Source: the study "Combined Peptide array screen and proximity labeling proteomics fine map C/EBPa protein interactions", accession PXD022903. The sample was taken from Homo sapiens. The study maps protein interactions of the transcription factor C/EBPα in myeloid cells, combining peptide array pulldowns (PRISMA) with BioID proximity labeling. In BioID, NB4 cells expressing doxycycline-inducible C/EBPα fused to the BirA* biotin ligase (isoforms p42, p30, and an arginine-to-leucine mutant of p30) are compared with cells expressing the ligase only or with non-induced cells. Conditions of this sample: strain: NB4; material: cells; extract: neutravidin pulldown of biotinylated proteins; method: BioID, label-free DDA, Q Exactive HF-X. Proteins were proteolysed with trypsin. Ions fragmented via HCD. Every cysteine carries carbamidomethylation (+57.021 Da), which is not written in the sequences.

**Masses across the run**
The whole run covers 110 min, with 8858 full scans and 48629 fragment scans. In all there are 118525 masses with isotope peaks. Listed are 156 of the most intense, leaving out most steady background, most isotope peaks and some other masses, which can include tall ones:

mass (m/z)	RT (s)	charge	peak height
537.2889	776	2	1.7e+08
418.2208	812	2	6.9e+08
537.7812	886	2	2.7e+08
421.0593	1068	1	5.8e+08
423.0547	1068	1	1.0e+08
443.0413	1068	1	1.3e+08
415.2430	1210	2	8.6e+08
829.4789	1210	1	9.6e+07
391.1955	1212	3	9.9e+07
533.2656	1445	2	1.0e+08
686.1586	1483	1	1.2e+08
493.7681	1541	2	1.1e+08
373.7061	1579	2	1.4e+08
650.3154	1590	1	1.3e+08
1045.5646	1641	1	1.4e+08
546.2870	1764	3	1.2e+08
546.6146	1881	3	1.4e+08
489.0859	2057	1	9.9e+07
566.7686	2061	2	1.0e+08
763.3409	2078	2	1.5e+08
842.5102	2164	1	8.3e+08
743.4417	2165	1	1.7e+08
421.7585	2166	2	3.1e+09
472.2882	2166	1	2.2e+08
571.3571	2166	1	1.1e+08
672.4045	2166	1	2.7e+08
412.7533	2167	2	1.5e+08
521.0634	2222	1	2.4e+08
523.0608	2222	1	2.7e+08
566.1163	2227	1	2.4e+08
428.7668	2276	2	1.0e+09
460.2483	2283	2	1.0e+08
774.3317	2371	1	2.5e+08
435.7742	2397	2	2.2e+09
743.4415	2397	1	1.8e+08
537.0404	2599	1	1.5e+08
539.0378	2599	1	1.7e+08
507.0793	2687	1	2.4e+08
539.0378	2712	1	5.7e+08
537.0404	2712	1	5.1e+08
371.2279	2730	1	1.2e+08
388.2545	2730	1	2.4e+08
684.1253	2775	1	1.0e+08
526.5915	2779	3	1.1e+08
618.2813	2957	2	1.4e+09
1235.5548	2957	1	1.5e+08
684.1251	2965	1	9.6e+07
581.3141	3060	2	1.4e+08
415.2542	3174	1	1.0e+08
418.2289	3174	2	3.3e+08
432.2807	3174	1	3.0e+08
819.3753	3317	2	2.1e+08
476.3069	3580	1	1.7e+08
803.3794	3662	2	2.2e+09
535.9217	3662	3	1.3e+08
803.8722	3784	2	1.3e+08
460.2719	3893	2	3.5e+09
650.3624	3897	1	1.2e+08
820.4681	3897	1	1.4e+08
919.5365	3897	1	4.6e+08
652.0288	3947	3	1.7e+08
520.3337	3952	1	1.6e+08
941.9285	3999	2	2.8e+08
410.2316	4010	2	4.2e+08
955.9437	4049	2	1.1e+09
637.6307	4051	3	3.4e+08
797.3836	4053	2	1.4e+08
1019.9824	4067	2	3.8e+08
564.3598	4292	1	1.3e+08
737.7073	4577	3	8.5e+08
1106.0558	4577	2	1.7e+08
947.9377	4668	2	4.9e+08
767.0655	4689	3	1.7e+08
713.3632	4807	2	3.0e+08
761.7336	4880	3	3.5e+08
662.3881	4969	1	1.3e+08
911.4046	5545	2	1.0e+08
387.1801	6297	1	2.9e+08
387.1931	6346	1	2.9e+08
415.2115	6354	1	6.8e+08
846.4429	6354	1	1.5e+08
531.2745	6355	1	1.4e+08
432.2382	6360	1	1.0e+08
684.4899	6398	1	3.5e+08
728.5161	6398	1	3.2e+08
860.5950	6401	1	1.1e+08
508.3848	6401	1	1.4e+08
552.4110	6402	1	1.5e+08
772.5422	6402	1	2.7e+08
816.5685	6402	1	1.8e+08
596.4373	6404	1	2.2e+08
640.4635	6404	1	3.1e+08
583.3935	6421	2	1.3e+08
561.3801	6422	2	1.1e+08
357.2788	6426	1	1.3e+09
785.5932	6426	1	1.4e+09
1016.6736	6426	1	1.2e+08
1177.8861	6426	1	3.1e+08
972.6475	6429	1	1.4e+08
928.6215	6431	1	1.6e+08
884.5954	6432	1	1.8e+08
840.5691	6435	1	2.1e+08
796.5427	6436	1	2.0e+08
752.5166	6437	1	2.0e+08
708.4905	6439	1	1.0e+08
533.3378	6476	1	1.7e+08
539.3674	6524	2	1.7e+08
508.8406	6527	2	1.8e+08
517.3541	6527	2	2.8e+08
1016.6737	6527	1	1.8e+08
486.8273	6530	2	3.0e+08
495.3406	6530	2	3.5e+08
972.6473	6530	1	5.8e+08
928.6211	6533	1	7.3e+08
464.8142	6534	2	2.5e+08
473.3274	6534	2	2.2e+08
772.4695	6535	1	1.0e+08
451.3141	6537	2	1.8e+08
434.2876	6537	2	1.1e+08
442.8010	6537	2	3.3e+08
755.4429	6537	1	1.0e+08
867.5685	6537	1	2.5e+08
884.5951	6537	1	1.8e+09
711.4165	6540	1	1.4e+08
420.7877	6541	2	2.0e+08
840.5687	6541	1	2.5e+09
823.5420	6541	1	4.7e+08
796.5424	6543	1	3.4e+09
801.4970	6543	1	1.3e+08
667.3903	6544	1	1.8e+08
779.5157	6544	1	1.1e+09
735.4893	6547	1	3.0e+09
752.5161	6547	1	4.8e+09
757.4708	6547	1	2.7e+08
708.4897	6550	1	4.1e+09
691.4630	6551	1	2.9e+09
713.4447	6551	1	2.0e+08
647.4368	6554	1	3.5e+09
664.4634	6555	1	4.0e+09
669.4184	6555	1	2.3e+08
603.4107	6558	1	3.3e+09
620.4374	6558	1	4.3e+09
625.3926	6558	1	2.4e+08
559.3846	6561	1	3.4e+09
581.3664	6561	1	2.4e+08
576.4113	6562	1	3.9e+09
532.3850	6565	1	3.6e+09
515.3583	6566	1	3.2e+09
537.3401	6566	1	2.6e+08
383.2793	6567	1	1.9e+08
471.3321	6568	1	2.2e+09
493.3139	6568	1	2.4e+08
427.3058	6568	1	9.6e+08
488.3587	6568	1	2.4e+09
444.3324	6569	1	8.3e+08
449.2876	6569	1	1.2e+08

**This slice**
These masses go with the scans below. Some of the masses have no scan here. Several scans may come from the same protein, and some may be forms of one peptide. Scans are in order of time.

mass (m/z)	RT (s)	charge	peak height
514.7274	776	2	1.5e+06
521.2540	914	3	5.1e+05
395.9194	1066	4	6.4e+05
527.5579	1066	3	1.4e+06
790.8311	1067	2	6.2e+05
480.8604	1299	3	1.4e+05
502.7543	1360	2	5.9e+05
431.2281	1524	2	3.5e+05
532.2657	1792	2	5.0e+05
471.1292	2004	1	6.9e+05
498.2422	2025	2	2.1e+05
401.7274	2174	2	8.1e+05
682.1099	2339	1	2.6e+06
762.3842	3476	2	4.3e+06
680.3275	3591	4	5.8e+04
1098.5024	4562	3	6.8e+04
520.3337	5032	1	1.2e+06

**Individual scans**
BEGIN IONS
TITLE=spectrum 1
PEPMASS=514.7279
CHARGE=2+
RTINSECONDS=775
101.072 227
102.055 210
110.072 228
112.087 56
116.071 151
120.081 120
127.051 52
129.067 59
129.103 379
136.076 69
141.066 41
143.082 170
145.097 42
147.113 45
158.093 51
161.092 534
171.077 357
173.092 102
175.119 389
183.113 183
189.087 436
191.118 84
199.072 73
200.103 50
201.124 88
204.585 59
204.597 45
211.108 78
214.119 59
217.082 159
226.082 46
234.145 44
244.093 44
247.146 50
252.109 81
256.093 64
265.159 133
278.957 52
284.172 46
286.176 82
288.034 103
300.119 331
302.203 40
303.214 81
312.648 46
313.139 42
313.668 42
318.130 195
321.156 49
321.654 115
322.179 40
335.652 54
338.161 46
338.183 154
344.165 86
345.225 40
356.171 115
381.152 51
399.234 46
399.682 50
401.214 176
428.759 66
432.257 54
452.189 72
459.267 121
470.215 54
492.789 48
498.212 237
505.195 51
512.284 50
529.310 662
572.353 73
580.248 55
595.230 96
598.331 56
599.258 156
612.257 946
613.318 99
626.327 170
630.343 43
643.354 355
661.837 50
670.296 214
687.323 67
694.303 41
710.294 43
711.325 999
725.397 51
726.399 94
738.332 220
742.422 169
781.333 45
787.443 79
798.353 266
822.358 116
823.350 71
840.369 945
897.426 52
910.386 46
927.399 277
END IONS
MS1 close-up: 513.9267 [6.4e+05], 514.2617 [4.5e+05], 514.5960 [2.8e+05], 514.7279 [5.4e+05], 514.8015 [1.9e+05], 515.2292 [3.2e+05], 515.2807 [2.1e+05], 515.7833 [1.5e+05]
Sequence: TSEVNCYR (99%)
Protein: CCHC-type zinc finger nucleic acid binding protein (CNBP, P62633)
Ion assignments: y5 (711.33) | y4 (612.26) | y6 (840.37) | a2 (161.09) | b2 (189.09) | y1 (175.12) | b2-H2O (171.08) | b3-H2O (300.12) | y7 (927.40) | y3 (498.21) | imm. E (102.06) | b3 (318.13) | SE internal (217.08) | y2 (338.18) | y6-H2O (822.36) | y4-NH3 (595.23) | SE-H2O internal (199.07) | imm. Y (136.08) | VN internal (214.12) | imm. R-NH3 (112.09) | y1-NH3 (158.09) | y2-NH3 (321.16) | y5-NH3 (694.30)
Looks chimeric with: AFHNEAQVNPERK (3+), giving y1 (147.11) | y2 (303.21) | b3 (356.17) | y3 (432.26) | b4 (470.22) | y4 (529.31) | b5 (599.26) | y5 (643.35) | b6 (670.30) | y6 (742.42) | b7 (798.35) | b8 (897.43)

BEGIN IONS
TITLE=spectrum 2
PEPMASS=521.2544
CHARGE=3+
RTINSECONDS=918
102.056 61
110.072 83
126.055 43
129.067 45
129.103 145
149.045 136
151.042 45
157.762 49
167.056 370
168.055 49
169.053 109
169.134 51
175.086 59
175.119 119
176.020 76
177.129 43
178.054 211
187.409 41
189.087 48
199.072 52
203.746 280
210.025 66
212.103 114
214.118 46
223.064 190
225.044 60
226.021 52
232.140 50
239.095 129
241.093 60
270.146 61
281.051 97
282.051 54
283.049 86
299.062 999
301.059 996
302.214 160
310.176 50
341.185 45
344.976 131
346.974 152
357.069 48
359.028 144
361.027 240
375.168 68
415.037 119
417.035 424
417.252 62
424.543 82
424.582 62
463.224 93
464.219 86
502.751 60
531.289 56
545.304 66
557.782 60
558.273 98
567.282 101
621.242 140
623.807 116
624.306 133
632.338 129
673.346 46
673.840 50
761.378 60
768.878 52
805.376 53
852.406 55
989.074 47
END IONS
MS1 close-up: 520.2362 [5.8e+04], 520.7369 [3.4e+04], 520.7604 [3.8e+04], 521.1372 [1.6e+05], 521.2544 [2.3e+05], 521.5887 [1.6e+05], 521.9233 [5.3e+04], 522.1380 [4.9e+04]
Sequence: ESVNQDKESQELR (90%)
Protein: Zinc finger protein 318 (ZNF318, Q5VUA4)
Ion assignments: y10++ isotope (624.31) | y5 (632.34) | y1 (175.12) | y10++ (623.81) | y9-NH3++ (558.27) | y4 (545.30) | y3 (417.25) | a1 (102.06) | y8++ (502.75) | y6 (761.38) | y9-H2O++ (557.78) | b2-H2O (199.07) | a2 (189.09) | y11++ (673.35)

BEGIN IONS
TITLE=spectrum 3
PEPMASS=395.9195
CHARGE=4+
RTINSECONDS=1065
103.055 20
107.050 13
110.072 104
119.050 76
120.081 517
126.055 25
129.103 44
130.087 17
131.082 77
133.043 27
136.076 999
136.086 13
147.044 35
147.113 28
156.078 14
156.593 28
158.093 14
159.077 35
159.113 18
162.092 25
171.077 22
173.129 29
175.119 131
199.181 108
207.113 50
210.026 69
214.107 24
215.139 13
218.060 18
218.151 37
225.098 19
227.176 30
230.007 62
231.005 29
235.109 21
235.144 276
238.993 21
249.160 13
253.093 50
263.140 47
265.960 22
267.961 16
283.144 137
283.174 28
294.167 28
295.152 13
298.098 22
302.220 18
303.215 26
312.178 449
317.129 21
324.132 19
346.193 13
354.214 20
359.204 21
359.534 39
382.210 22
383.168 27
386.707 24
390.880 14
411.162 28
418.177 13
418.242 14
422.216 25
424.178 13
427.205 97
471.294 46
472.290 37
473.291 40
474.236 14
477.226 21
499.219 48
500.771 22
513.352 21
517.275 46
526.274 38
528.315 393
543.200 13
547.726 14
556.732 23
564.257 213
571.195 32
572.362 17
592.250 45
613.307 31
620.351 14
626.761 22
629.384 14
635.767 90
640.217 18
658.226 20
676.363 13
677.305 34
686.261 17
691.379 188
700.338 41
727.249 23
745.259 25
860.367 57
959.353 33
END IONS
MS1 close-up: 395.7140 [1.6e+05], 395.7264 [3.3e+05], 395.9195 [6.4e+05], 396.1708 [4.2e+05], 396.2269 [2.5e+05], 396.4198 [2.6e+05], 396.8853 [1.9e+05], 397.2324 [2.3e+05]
Sequence: YFSADHCSSVDHR (99%)
Protein: Zinc finger protein 318 (ZNF318, Q5VUA4)
Ion assignments: imm. Y (136.08) | imm. F (120.08) | y2 (312.18) | a2 (283.14) | y1 (175.12) | imm. H (110.07) | y3 (427.21) | y11++ (635.77) | SA-CO internal (131.08) | y7 (860.37) | FS-CO internal (207.11) | DH internal (253.09) | y8++ (499.22) | y10++ (592.25) | y6 (700.34) | y4 (526.27) | SA internal (159.08) | y5 (613.31) | y2++ (156.59) | SADH internal (411.16) | y2-H2O (294.17) | imm. C(cam) (133.04) | y3++ (214.11) | y9++ (556.73) | y11-H2O++ (626.76) | HC internal (298.10) | FS internal (235.11) | DH-CO internal (225.10) | ADH internal (324.13) | y1-NH3 (158.09) | y9-H2O++ (547.73) | y11+++ (424.18) | y2-NH3 (295.15)

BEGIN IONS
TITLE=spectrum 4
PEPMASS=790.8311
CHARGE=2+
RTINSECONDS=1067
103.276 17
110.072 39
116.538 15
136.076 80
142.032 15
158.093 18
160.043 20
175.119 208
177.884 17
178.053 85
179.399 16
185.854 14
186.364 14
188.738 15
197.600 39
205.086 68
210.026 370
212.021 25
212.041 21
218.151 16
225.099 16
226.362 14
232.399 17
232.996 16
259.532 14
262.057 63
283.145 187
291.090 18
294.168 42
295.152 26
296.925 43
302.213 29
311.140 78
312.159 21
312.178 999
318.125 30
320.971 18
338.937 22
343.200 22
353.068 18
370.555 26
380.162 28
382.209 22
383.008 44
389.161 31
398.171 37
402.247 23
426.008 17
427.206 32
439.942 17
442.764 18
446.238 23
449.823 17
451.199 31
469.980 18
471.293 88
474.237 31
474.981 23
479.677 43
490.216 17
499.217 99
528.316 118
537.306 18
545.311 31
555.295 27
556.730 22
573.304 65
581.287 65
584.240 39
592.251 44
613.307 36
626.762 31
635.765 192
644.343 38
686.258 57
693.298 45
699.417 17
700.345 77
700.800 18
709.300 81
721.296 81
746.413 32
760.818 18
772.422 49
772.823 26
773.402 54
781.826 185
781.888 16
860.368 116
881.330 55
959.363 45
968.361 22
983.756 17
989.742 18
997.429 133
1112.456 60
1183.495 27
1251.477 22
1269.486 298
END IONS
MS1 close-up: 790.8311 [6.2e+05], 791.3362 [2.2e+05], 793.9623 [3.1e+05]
Same neutral mass as scan 3, at another charge and at about the same time. The peaks in common include scan 3's y3, y5, y6, y7, y8++, y9++, y10++ and y11++.
Sequence: YFSADHCSSVDHR (99%)
Protein: Zinc finger protein 318 (ZNF318, Q5VUA4)
Ion assignments: y2 (312.18) | b11 (1269.49) | y1 (175.12) | y11++ (635.77) | a2 (283.15) | p-H2O++ (781.83) | y8 (997.43) | y7 (860.37) | y8++ (499.22) | y12++ (709.30) | b6 (721.30) | imm. Y (136.08) | b2 (311.14) | y6 (700.35) | y9 (1112.46) | b7 (881.33) | a6 (693.30) | y10++ (592.25) | y2-H2O (294.17) | imm. H (110.07) | b5 (584.24) | b3 (398.17) | y5 (613.31) | y3 (427.21) | y11-H2O++ (626.76) | b4-H2O (451.20) | b3-H2O (380.16) | y10 (1183.50) | y2-NH3 (295.15) | y9++ (556.73) | b8 (968.36) | b11-H2O (1251.48) | y1-NH3 (158.09) | y8-H2O++ (490.22)

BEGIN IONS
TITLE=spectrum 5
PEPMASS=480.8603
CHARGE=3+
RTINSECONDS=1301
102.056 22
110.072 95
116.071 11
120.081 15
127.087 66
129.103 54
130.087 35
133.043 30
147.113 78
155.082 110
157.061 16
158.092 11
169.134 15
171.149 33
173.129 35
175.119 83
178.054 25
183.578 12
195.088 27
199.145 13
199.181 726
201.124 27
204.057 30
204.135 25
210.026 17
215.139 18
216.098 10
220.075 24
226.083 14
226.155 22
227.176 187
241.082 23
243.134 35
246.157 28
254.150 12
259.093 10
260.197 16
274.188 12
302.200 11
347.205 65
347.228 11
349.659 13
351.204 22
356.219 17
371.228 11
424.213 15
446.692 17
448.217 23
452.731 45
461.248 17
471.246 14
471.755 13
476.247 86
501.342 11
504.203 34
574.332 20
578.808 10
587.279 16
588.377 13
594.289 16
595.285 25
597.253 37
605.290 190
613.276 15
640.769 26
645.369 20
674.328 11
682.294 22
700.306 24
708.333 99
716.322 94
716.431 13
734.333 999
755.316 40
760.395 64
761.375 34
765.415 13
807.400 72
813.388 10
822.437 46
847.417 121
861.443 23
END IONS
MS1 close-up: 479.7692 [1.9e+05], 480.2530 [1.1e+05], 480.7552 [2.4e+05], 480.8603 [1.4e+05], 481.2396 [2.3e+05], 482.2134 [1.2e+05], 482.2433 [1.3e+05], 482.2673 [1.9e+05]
Sequence: CSSVDHCFSADR (90%)
Protein: Zinc finger protein 318 (ZNF318, Q5VUA4)
Ion assignments: imm. H (110.07) | y1 (175.12) | y6 (755.32) | y10++ (597.25) | y8++ (504.20) | a1 (133.04) | y11++ (640.77) | y5 (595.29) | a2 (220.08) | y4 (448.22) | y7++ (446.69) | imm. F (120.08) | y1-NH3 (158.09) | y4-NH3++ (216.10)
Looks chimeric with: GPVNNEFGK (2+), giving y1 (147.11) | b2 (155.08) | y2 (204.14) | b3 (254.15) | y3 (351.20) | y5 (594.29) | y6 (708.33) | y7 (807.40)

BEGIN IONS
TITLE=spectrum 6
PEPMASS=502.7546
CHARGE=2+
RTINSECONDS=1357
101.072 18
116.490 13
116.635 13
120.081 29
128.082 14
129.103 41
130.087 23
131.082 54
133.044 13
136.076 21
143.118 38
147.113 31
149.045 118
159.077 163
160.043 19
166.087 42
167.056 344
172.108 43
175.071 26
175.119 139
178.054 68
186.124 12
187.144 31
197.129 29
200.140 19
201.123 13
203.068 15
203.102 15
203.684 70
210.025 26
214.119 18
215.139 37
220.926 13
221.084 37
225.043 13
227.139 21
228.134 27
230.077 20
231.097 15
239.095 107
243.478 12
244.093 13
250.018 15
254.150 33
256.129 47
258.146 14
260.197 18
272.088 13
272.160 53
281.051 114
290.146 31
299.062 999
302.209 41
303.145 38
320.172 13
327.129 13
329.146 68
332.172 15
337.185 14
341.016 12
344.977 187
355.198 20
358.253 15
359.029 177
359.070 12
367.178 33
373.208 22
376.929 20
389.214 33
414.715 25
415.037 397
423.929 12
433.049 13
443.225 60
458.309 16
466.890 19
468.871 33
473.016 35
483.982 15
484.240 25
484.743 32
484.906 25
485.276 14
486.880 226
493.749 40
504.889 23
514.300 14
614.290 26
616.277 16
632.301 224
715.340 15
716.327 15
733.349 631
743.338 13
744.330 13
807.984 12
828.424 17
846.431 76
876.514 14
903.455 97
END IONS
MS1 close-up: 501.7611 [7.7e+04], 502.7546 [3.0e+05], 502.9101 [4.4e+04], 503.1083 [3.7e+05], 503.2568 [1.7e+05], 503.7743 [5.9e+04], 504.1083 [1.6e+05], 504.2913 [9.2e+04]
Sequence: TGLTENVDR (99%)
Protein: Zinc finger protein 318 (ZNF318, Q5VUA4)
Ion assignments: y6 (733.35) | y5 (632.30) | b2 (159.08) | y1 (175.12) | y8 (903.46) | y7 (846.43) | NVD internal (329.15) | y8-H2O++ (443.23) | a2 (131.08) | b3 (272.16) | p-H2O++ (493.75) | y3 (389.21) | y6++ (367.18) | b3-H2O (254.15) | y2 (290.15) | y5-H2O (614.29) | y7-H2O++ (414.72) | b5-H2O (484.24) | b4 (373.21) | b4-H2O (355.20) | y7-H2O (828.42) | y6-H2O (715.34) | y6-NH3 (716.33)

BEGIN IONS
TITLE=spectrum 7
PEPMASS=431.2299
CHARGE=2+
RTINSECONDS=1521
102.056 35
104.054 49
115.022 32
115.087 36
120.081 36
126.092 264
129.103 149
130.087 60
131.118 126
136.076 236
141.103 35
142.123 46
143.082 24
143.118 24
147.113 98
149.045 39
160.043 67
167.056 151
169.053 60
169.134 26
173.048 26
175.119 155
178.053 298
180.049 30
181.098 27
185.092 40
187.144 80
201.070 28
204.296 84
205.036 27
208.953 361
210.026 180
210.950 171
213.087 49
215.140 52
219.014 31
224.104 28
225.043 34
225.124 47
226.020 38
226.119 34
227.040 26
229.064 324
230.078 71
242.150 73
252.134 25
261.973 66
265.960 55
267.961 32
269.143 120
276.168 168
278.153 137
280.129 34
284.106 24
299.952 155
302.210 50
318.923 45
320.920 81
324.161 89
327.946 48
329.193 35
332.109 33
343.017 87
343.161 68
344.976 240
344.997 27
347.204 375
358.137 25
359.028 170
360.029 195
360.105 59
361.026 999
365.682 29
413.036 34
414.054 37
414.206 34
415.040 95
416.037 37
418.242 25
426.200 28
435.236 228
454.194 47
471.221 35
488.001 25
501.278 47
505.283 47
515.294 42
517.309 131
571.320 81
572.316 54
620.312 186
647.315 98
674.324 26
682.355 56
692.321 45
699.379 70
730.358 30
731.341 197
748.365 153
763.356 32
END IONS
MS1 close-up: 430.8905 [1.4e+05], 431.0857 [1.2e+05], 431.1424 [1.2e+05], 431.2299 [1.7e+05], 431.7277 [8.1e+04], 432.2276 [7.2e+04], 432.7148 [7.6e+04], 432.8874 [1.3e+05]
Sequence: LQDNIMK (90%)
Protein: Zinc finger protein 318 (ZNF318, Q5VUA4)
Ion assignments: y6-NH3 (731.34) | y5 (620.31) | y6 (748.37) | y1-H2O (129.10) | y2 (278.15) | y1 (147.11) | b2 (242.15) | y1-NH3 (130.09) | imm. M (104.05) | b2-NH3 (225.12) | b4-NH3 (454.19) | y4 (505.28) | b4 (471.22) | y6-H2O (730.36) | y6-H2O++ (365.68)

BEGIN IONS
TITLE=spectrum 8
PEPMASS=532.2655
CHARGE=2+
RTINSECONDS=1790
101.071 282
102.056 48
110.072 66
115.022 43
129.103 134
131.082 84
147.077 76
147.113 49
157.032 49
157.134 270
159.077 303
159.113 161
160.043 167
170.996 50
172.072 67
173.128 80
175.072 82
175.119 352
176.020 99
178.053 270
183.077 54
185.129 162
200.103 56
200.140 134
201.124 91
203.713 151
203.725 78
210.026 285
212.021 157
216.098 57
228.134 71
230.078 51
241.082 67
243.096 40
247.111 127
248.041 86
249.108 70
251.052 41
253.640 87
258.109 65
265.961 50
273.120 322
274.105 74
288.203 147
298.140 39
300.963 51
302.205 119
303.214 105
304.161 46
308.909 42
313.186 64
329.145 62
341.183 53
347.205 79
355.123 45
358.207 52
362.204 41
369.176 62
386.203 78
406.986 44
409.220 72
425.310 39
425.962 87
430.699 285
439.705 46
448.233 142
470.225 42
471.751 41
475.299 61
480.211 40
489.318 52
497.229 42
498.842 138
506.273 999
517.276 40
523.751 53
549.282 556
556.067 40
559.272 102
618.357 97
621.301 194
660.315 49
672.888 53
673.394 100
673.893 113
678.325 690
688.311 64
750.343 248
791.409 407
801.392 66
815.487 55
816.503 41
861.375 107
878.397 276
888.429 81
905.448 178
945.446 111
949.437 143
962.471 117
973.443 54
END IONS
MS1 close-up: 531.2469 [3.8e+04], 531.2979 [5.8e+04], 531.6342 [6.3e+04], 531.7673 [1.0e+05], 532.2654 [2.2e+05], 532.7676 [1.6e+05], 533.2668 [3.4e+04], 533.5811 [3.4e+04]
Sequence: TGNLETCLR (99%)
Protein: ARF GTPase-activating protein GIT2 (GIT2, Q14161) (or a close relative)
Ion assignments: y5 (678.33) | y4 (549.28) | y6 (791.41) | y1 (175.12) | b3 (273.12) | b2 (159.08) | y7 (905.45) | y2 (288.20) | y3 (448.23) | y8 (962.47) | y8-NH3 (945.45) | a2 (131.08) | y7-NH3 (888.43) | b4 (386.20) | b4-NH3 (369.18) | p-NH3++ (523.75) | a4 (358.21) | y5-H2O (660.32) | imm. E (102.06)

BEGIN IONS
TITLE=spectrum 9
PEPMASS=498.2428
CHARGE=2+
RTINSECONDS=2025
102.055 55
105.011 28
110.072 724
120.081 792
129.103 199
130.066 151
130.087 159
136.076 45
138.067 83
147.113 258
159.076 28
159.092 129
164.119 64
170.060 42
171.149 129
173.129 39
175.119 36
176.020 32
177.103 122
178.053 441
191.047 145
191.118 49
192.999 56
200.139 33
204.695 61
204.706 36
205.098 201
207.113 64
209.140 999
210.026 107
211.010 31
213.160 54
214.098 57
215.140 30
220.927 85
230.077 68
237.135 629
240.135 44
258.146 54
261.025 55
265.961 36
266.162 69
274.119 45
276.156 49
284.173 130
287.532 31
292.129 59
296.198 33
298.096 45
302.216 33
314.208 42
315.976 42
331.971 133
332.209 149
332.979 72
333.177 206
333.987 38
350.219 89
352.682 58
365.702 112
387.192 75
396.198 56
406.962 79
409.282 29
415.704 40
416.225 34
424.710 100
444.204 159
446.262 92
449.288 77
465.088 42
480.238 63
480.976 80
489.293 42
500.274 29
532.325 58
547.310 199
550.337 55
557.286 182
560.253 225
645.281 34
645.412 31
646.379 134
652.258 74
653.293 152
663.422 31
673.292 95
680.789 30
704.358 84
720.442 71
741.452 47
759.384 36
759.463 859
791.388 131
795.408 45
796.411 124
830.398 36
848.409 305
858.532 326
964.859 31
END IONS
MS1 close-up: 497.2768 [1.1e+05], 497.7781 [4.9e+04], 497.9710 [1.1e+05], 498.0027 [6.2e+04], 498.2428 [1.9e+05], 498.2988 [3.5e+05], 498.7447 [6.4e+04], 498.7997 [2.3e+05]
Sequence: FGSFLCHK (99%)
Protein: Zinc finger protein 318 (ZNF318, Q5VUA4)
Ion assignments: imm. F (120.08) | imm. H (110.07) | y7 (848.41) | y1 (147.11) | b2 (205.10) | y1-H2O (129.10) | y4 (557.29) | y3 (444.20) | y1-NH3 (130.09) | y6 (791.39) | y2 (284.17) | a2 (177.10) | y7++ (424.71) | y5 (704.36) | y6-H2O++ (387.19) | y2-H2O (266.16) | b3 (292.13) | y5++ (352.68) | y6++ (396.20) | b3-H2O (274.12) | y7-H2O++ (415.70) | y7-H2O (830.40)
Looks chimeric with: HVLVTLGEK (2+), giving b2 (237.14) | y2 (276.16) | y3 (333.18) | b3 (350.22) | y4 (446.26) | b4 (449.29) | y5 (547.31) | b5 (550.34) | y6 (646.38) | b6 (663.42) | b7 (720.44) | y7 (759.46) | y8 (858.53)

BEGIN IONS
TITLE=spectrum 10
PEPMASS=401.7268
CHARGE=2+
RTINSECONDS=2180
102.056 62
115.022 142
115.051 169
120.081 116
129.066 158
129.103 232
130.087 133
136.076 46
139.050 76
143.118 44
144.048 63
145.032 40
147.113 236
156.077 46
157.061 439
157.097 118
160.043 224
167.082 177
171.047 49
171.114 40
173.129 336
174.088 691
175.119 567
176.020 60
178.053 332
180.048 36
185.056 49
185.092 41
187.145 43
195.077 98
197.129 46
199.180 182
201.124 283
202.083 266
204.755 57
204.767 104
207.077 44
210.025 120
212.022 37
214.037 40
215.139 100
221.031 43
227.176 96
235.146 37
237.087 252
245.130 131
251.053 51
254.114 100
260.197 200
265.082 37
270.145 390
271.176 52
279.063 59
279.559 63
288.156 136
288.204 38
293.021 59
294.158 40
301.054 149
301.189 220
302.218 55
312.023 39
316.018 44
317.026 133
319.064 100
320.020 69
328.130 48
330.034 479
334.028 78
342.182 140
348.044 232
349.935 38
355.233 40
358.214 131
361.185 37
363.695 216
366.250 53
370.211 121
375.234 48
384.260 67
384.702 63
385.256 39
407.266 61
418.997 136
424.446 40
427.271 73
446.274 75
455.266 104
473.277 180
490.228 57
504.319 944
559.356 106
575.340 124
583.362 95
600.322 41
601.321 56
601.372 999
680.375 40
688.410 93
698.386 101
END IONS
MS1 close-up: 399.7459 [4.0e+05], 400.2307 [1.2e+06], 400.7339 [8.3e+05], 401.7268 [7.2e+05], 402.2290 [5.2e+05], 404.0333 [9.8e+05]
Sequence: NSPPFLK (99%)
Protein: Zinc finger protein 318 (ZNF318, Q5VUA4)
Ion assignments: y5 (601.37) | y4 (504.32) | a2 (174.09) | b2 (202.08) | y1 (147.11) | y1-H2O (129.10) | y5++ (301.19) | y2 (260.20) | PPF internal (342.18) | y1-NH3 (130.09) | PFL internal (358.21) | imm. F (120.08) | PPFL internal (455.27) | y6 (688.41) | y3 (407.27) | b2-NH3 (185.06)

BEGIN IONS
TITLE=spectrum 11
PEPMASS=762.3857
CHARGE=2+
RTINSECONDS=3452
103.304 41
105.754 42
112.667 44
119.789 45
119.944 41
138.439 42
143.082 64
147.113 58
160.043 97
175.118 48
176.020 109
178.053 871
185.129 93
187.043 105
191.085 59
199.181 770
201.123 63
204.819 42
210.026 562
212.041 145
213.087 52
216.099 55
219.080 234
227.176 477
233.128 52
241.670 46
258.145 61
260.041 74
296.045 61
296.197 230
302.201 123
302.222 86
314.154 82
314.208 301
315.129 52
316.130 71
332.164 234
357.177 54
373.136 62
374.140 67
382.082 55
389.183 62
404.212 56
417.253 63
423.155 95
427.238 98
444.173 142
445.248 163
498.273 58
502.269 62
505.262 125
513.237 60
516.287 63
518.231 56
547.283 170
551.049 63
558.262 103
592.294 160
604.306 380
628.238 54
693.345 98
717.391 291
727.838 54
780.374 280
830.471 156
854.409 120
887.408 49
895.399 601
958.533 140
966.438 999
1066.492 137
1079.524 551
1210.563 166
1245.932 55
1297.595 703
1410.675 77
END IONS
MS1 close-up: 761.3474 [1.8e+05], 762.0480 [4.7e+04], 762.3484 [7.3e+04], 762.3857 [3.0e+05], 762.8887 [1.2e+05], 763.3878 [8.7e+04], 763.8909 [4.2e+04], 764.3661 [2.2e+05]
Sequence: ILSMLADSTSTQEK (99%)
Protein: Zinc finger protein 318 (ZNF318, Q5VUA4)
Ion assignments: y9 (966.44) | a2 (199.18) | y12 (1297.60) | y8 (895.40) | y10 (1079.52) | b2 (227.18) | b3 (314.21) | y7 (780.37) | LSM internal (332.16) | SM internal (219.08) | b3-H2O (296.20) | y11 (1210.56) | b4 (445.25) | y5 (592.29) | y4 (505.26) | y6 (693.35) | b4-H2O (427.24) | LA internal (185.13) | LSM-H2O internal (314.15) | y13 (1410.68) | a4 (417.25) | LS internal (201.12) | y2-H2O (258.15) | SM-CO internal (191.09) | y1 (147.11) | y3 (404.21)

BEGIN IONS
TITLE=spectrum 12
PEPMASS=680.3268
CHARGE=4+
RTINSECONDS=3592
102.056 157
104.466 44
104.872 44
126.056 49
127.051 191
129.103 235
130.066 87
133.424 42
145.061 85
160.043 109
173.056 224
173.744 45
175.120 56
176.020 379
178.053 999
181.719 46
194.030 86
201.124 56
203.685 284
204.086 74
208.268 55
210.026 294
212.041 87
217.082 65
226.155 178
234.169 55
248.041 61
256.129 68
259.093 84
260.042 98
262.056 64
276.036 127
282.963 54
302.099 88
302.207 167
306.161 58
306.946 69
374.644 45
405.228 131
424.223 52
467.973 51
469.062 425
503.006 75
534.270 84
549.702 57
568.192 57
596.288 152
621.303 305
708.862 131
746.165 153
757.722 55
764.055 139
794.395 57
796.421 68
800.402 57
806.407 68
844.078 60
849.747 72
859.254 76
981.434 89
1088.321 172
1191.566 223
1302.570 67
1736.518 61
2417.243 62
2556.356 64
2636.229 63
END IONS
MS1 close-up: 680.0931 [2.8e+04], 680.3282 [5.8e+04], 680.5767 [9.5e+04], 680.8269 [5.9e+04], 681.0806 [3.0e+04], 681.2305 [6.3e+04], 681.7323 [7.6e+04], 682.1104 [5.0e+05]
Sequence: GDEEEDLKAESVPKPLGSSESEVMR (90%)
Protein: Zinc finger protein 318 (ZNF318, Q5VUA4)
Ion assignments: y5 (621.30) | b2 (173.06) | y11 (1191.57) | imm. E (102.06) | y11++ (596.29) | y3 (405.23) | y13++ (708.86) | y9 (981.43) | b3 (302.10) | a2 (145.06) | y4 (534.27) | y22+++ (806.41) | b12 (1302.57) | y2 (306.16) | y1 (175.12)

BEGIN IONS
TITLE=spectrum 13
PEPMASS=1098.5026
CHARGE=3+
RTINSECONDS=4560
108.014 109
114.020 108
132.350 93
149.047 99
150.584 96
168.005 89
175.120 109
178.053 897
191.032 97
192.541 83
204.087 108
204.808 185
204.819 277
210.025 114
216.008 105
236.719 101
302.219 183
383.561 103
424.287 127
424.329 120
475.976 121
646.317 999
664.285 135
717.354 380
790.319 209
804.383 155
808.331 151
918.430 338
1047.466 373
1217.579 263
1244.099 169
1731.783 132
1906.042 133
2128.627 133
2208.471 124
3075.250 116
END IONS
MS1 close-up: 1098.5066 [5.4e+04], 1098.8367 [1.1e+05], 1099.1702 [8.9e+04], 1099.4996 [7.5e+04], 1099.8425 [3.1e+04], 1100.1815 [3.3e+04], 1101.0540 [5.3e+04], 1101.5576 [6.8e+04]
Sequence: SAMCLTGSPQEQGVSVVSEEGLENSAPESASR (90%)
Protein: Zinc finger protein 318 (ZNF318, Q5VUA4)
Ion assignments: y6 (646.32) | y7 (717.35) | y10 (1047.47) | y9 (918.43) | y12 (1217.58) | b8-H2O (790.32) | y8 (804.38) | b8 (808.33) | b6 (664.29) | b17 (1731.78) | y1 (175.12)

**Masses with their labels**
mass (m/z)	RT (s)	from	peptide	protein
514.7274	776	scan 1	TSEVNCYR	CNBP
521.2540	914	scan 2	ESVNQDKESQELR	ZNF318
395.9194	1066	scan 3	YFSADHCSSVDHR	ZNF318
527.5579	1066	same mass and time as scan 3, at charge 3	YFSADHCSSVDHR	ZNF318
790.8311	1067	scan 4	YFSADHCSSVDHR	ZNF318
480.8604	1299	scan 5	CSSVDHCFSADR	ZNF318
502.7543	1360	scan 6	TGLTENVDR	ZNF318
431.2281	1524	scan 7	LQDNIMK	ZNF318
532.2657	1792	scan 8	TGNLETCLR	GIT2 (or a close relative)
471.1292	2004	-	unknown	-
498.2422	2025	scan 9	FGSFLCHK	ZNF318
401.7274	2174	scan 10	NSPPFLK	ZNF318
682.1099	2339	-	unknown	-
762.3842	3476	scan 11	ILSMLADSTSTQEK	ZNF318
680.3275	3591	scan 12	GDEEEDLKAESVPKPLGSSESEVMR	ZNF318
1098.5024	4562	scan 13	SAMCLTGSPQEQGVSVVSEEGLENSAPESASR	ZNF318
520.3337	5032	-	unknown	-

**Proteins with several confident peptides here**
- Scans 2, 3, 4, 5, 6, 7, 9, 10, 11, 12 and 13: 10 peptides of Zinc finger protein 318 (ZNF318, Q5VUA4). These scans cover residues 470-477, 510-523, 540-564, 639-651, 657-668, 708-714, 948-954, 1753-1765, 1900-1931 and 2107-2115 of its 2279 residues.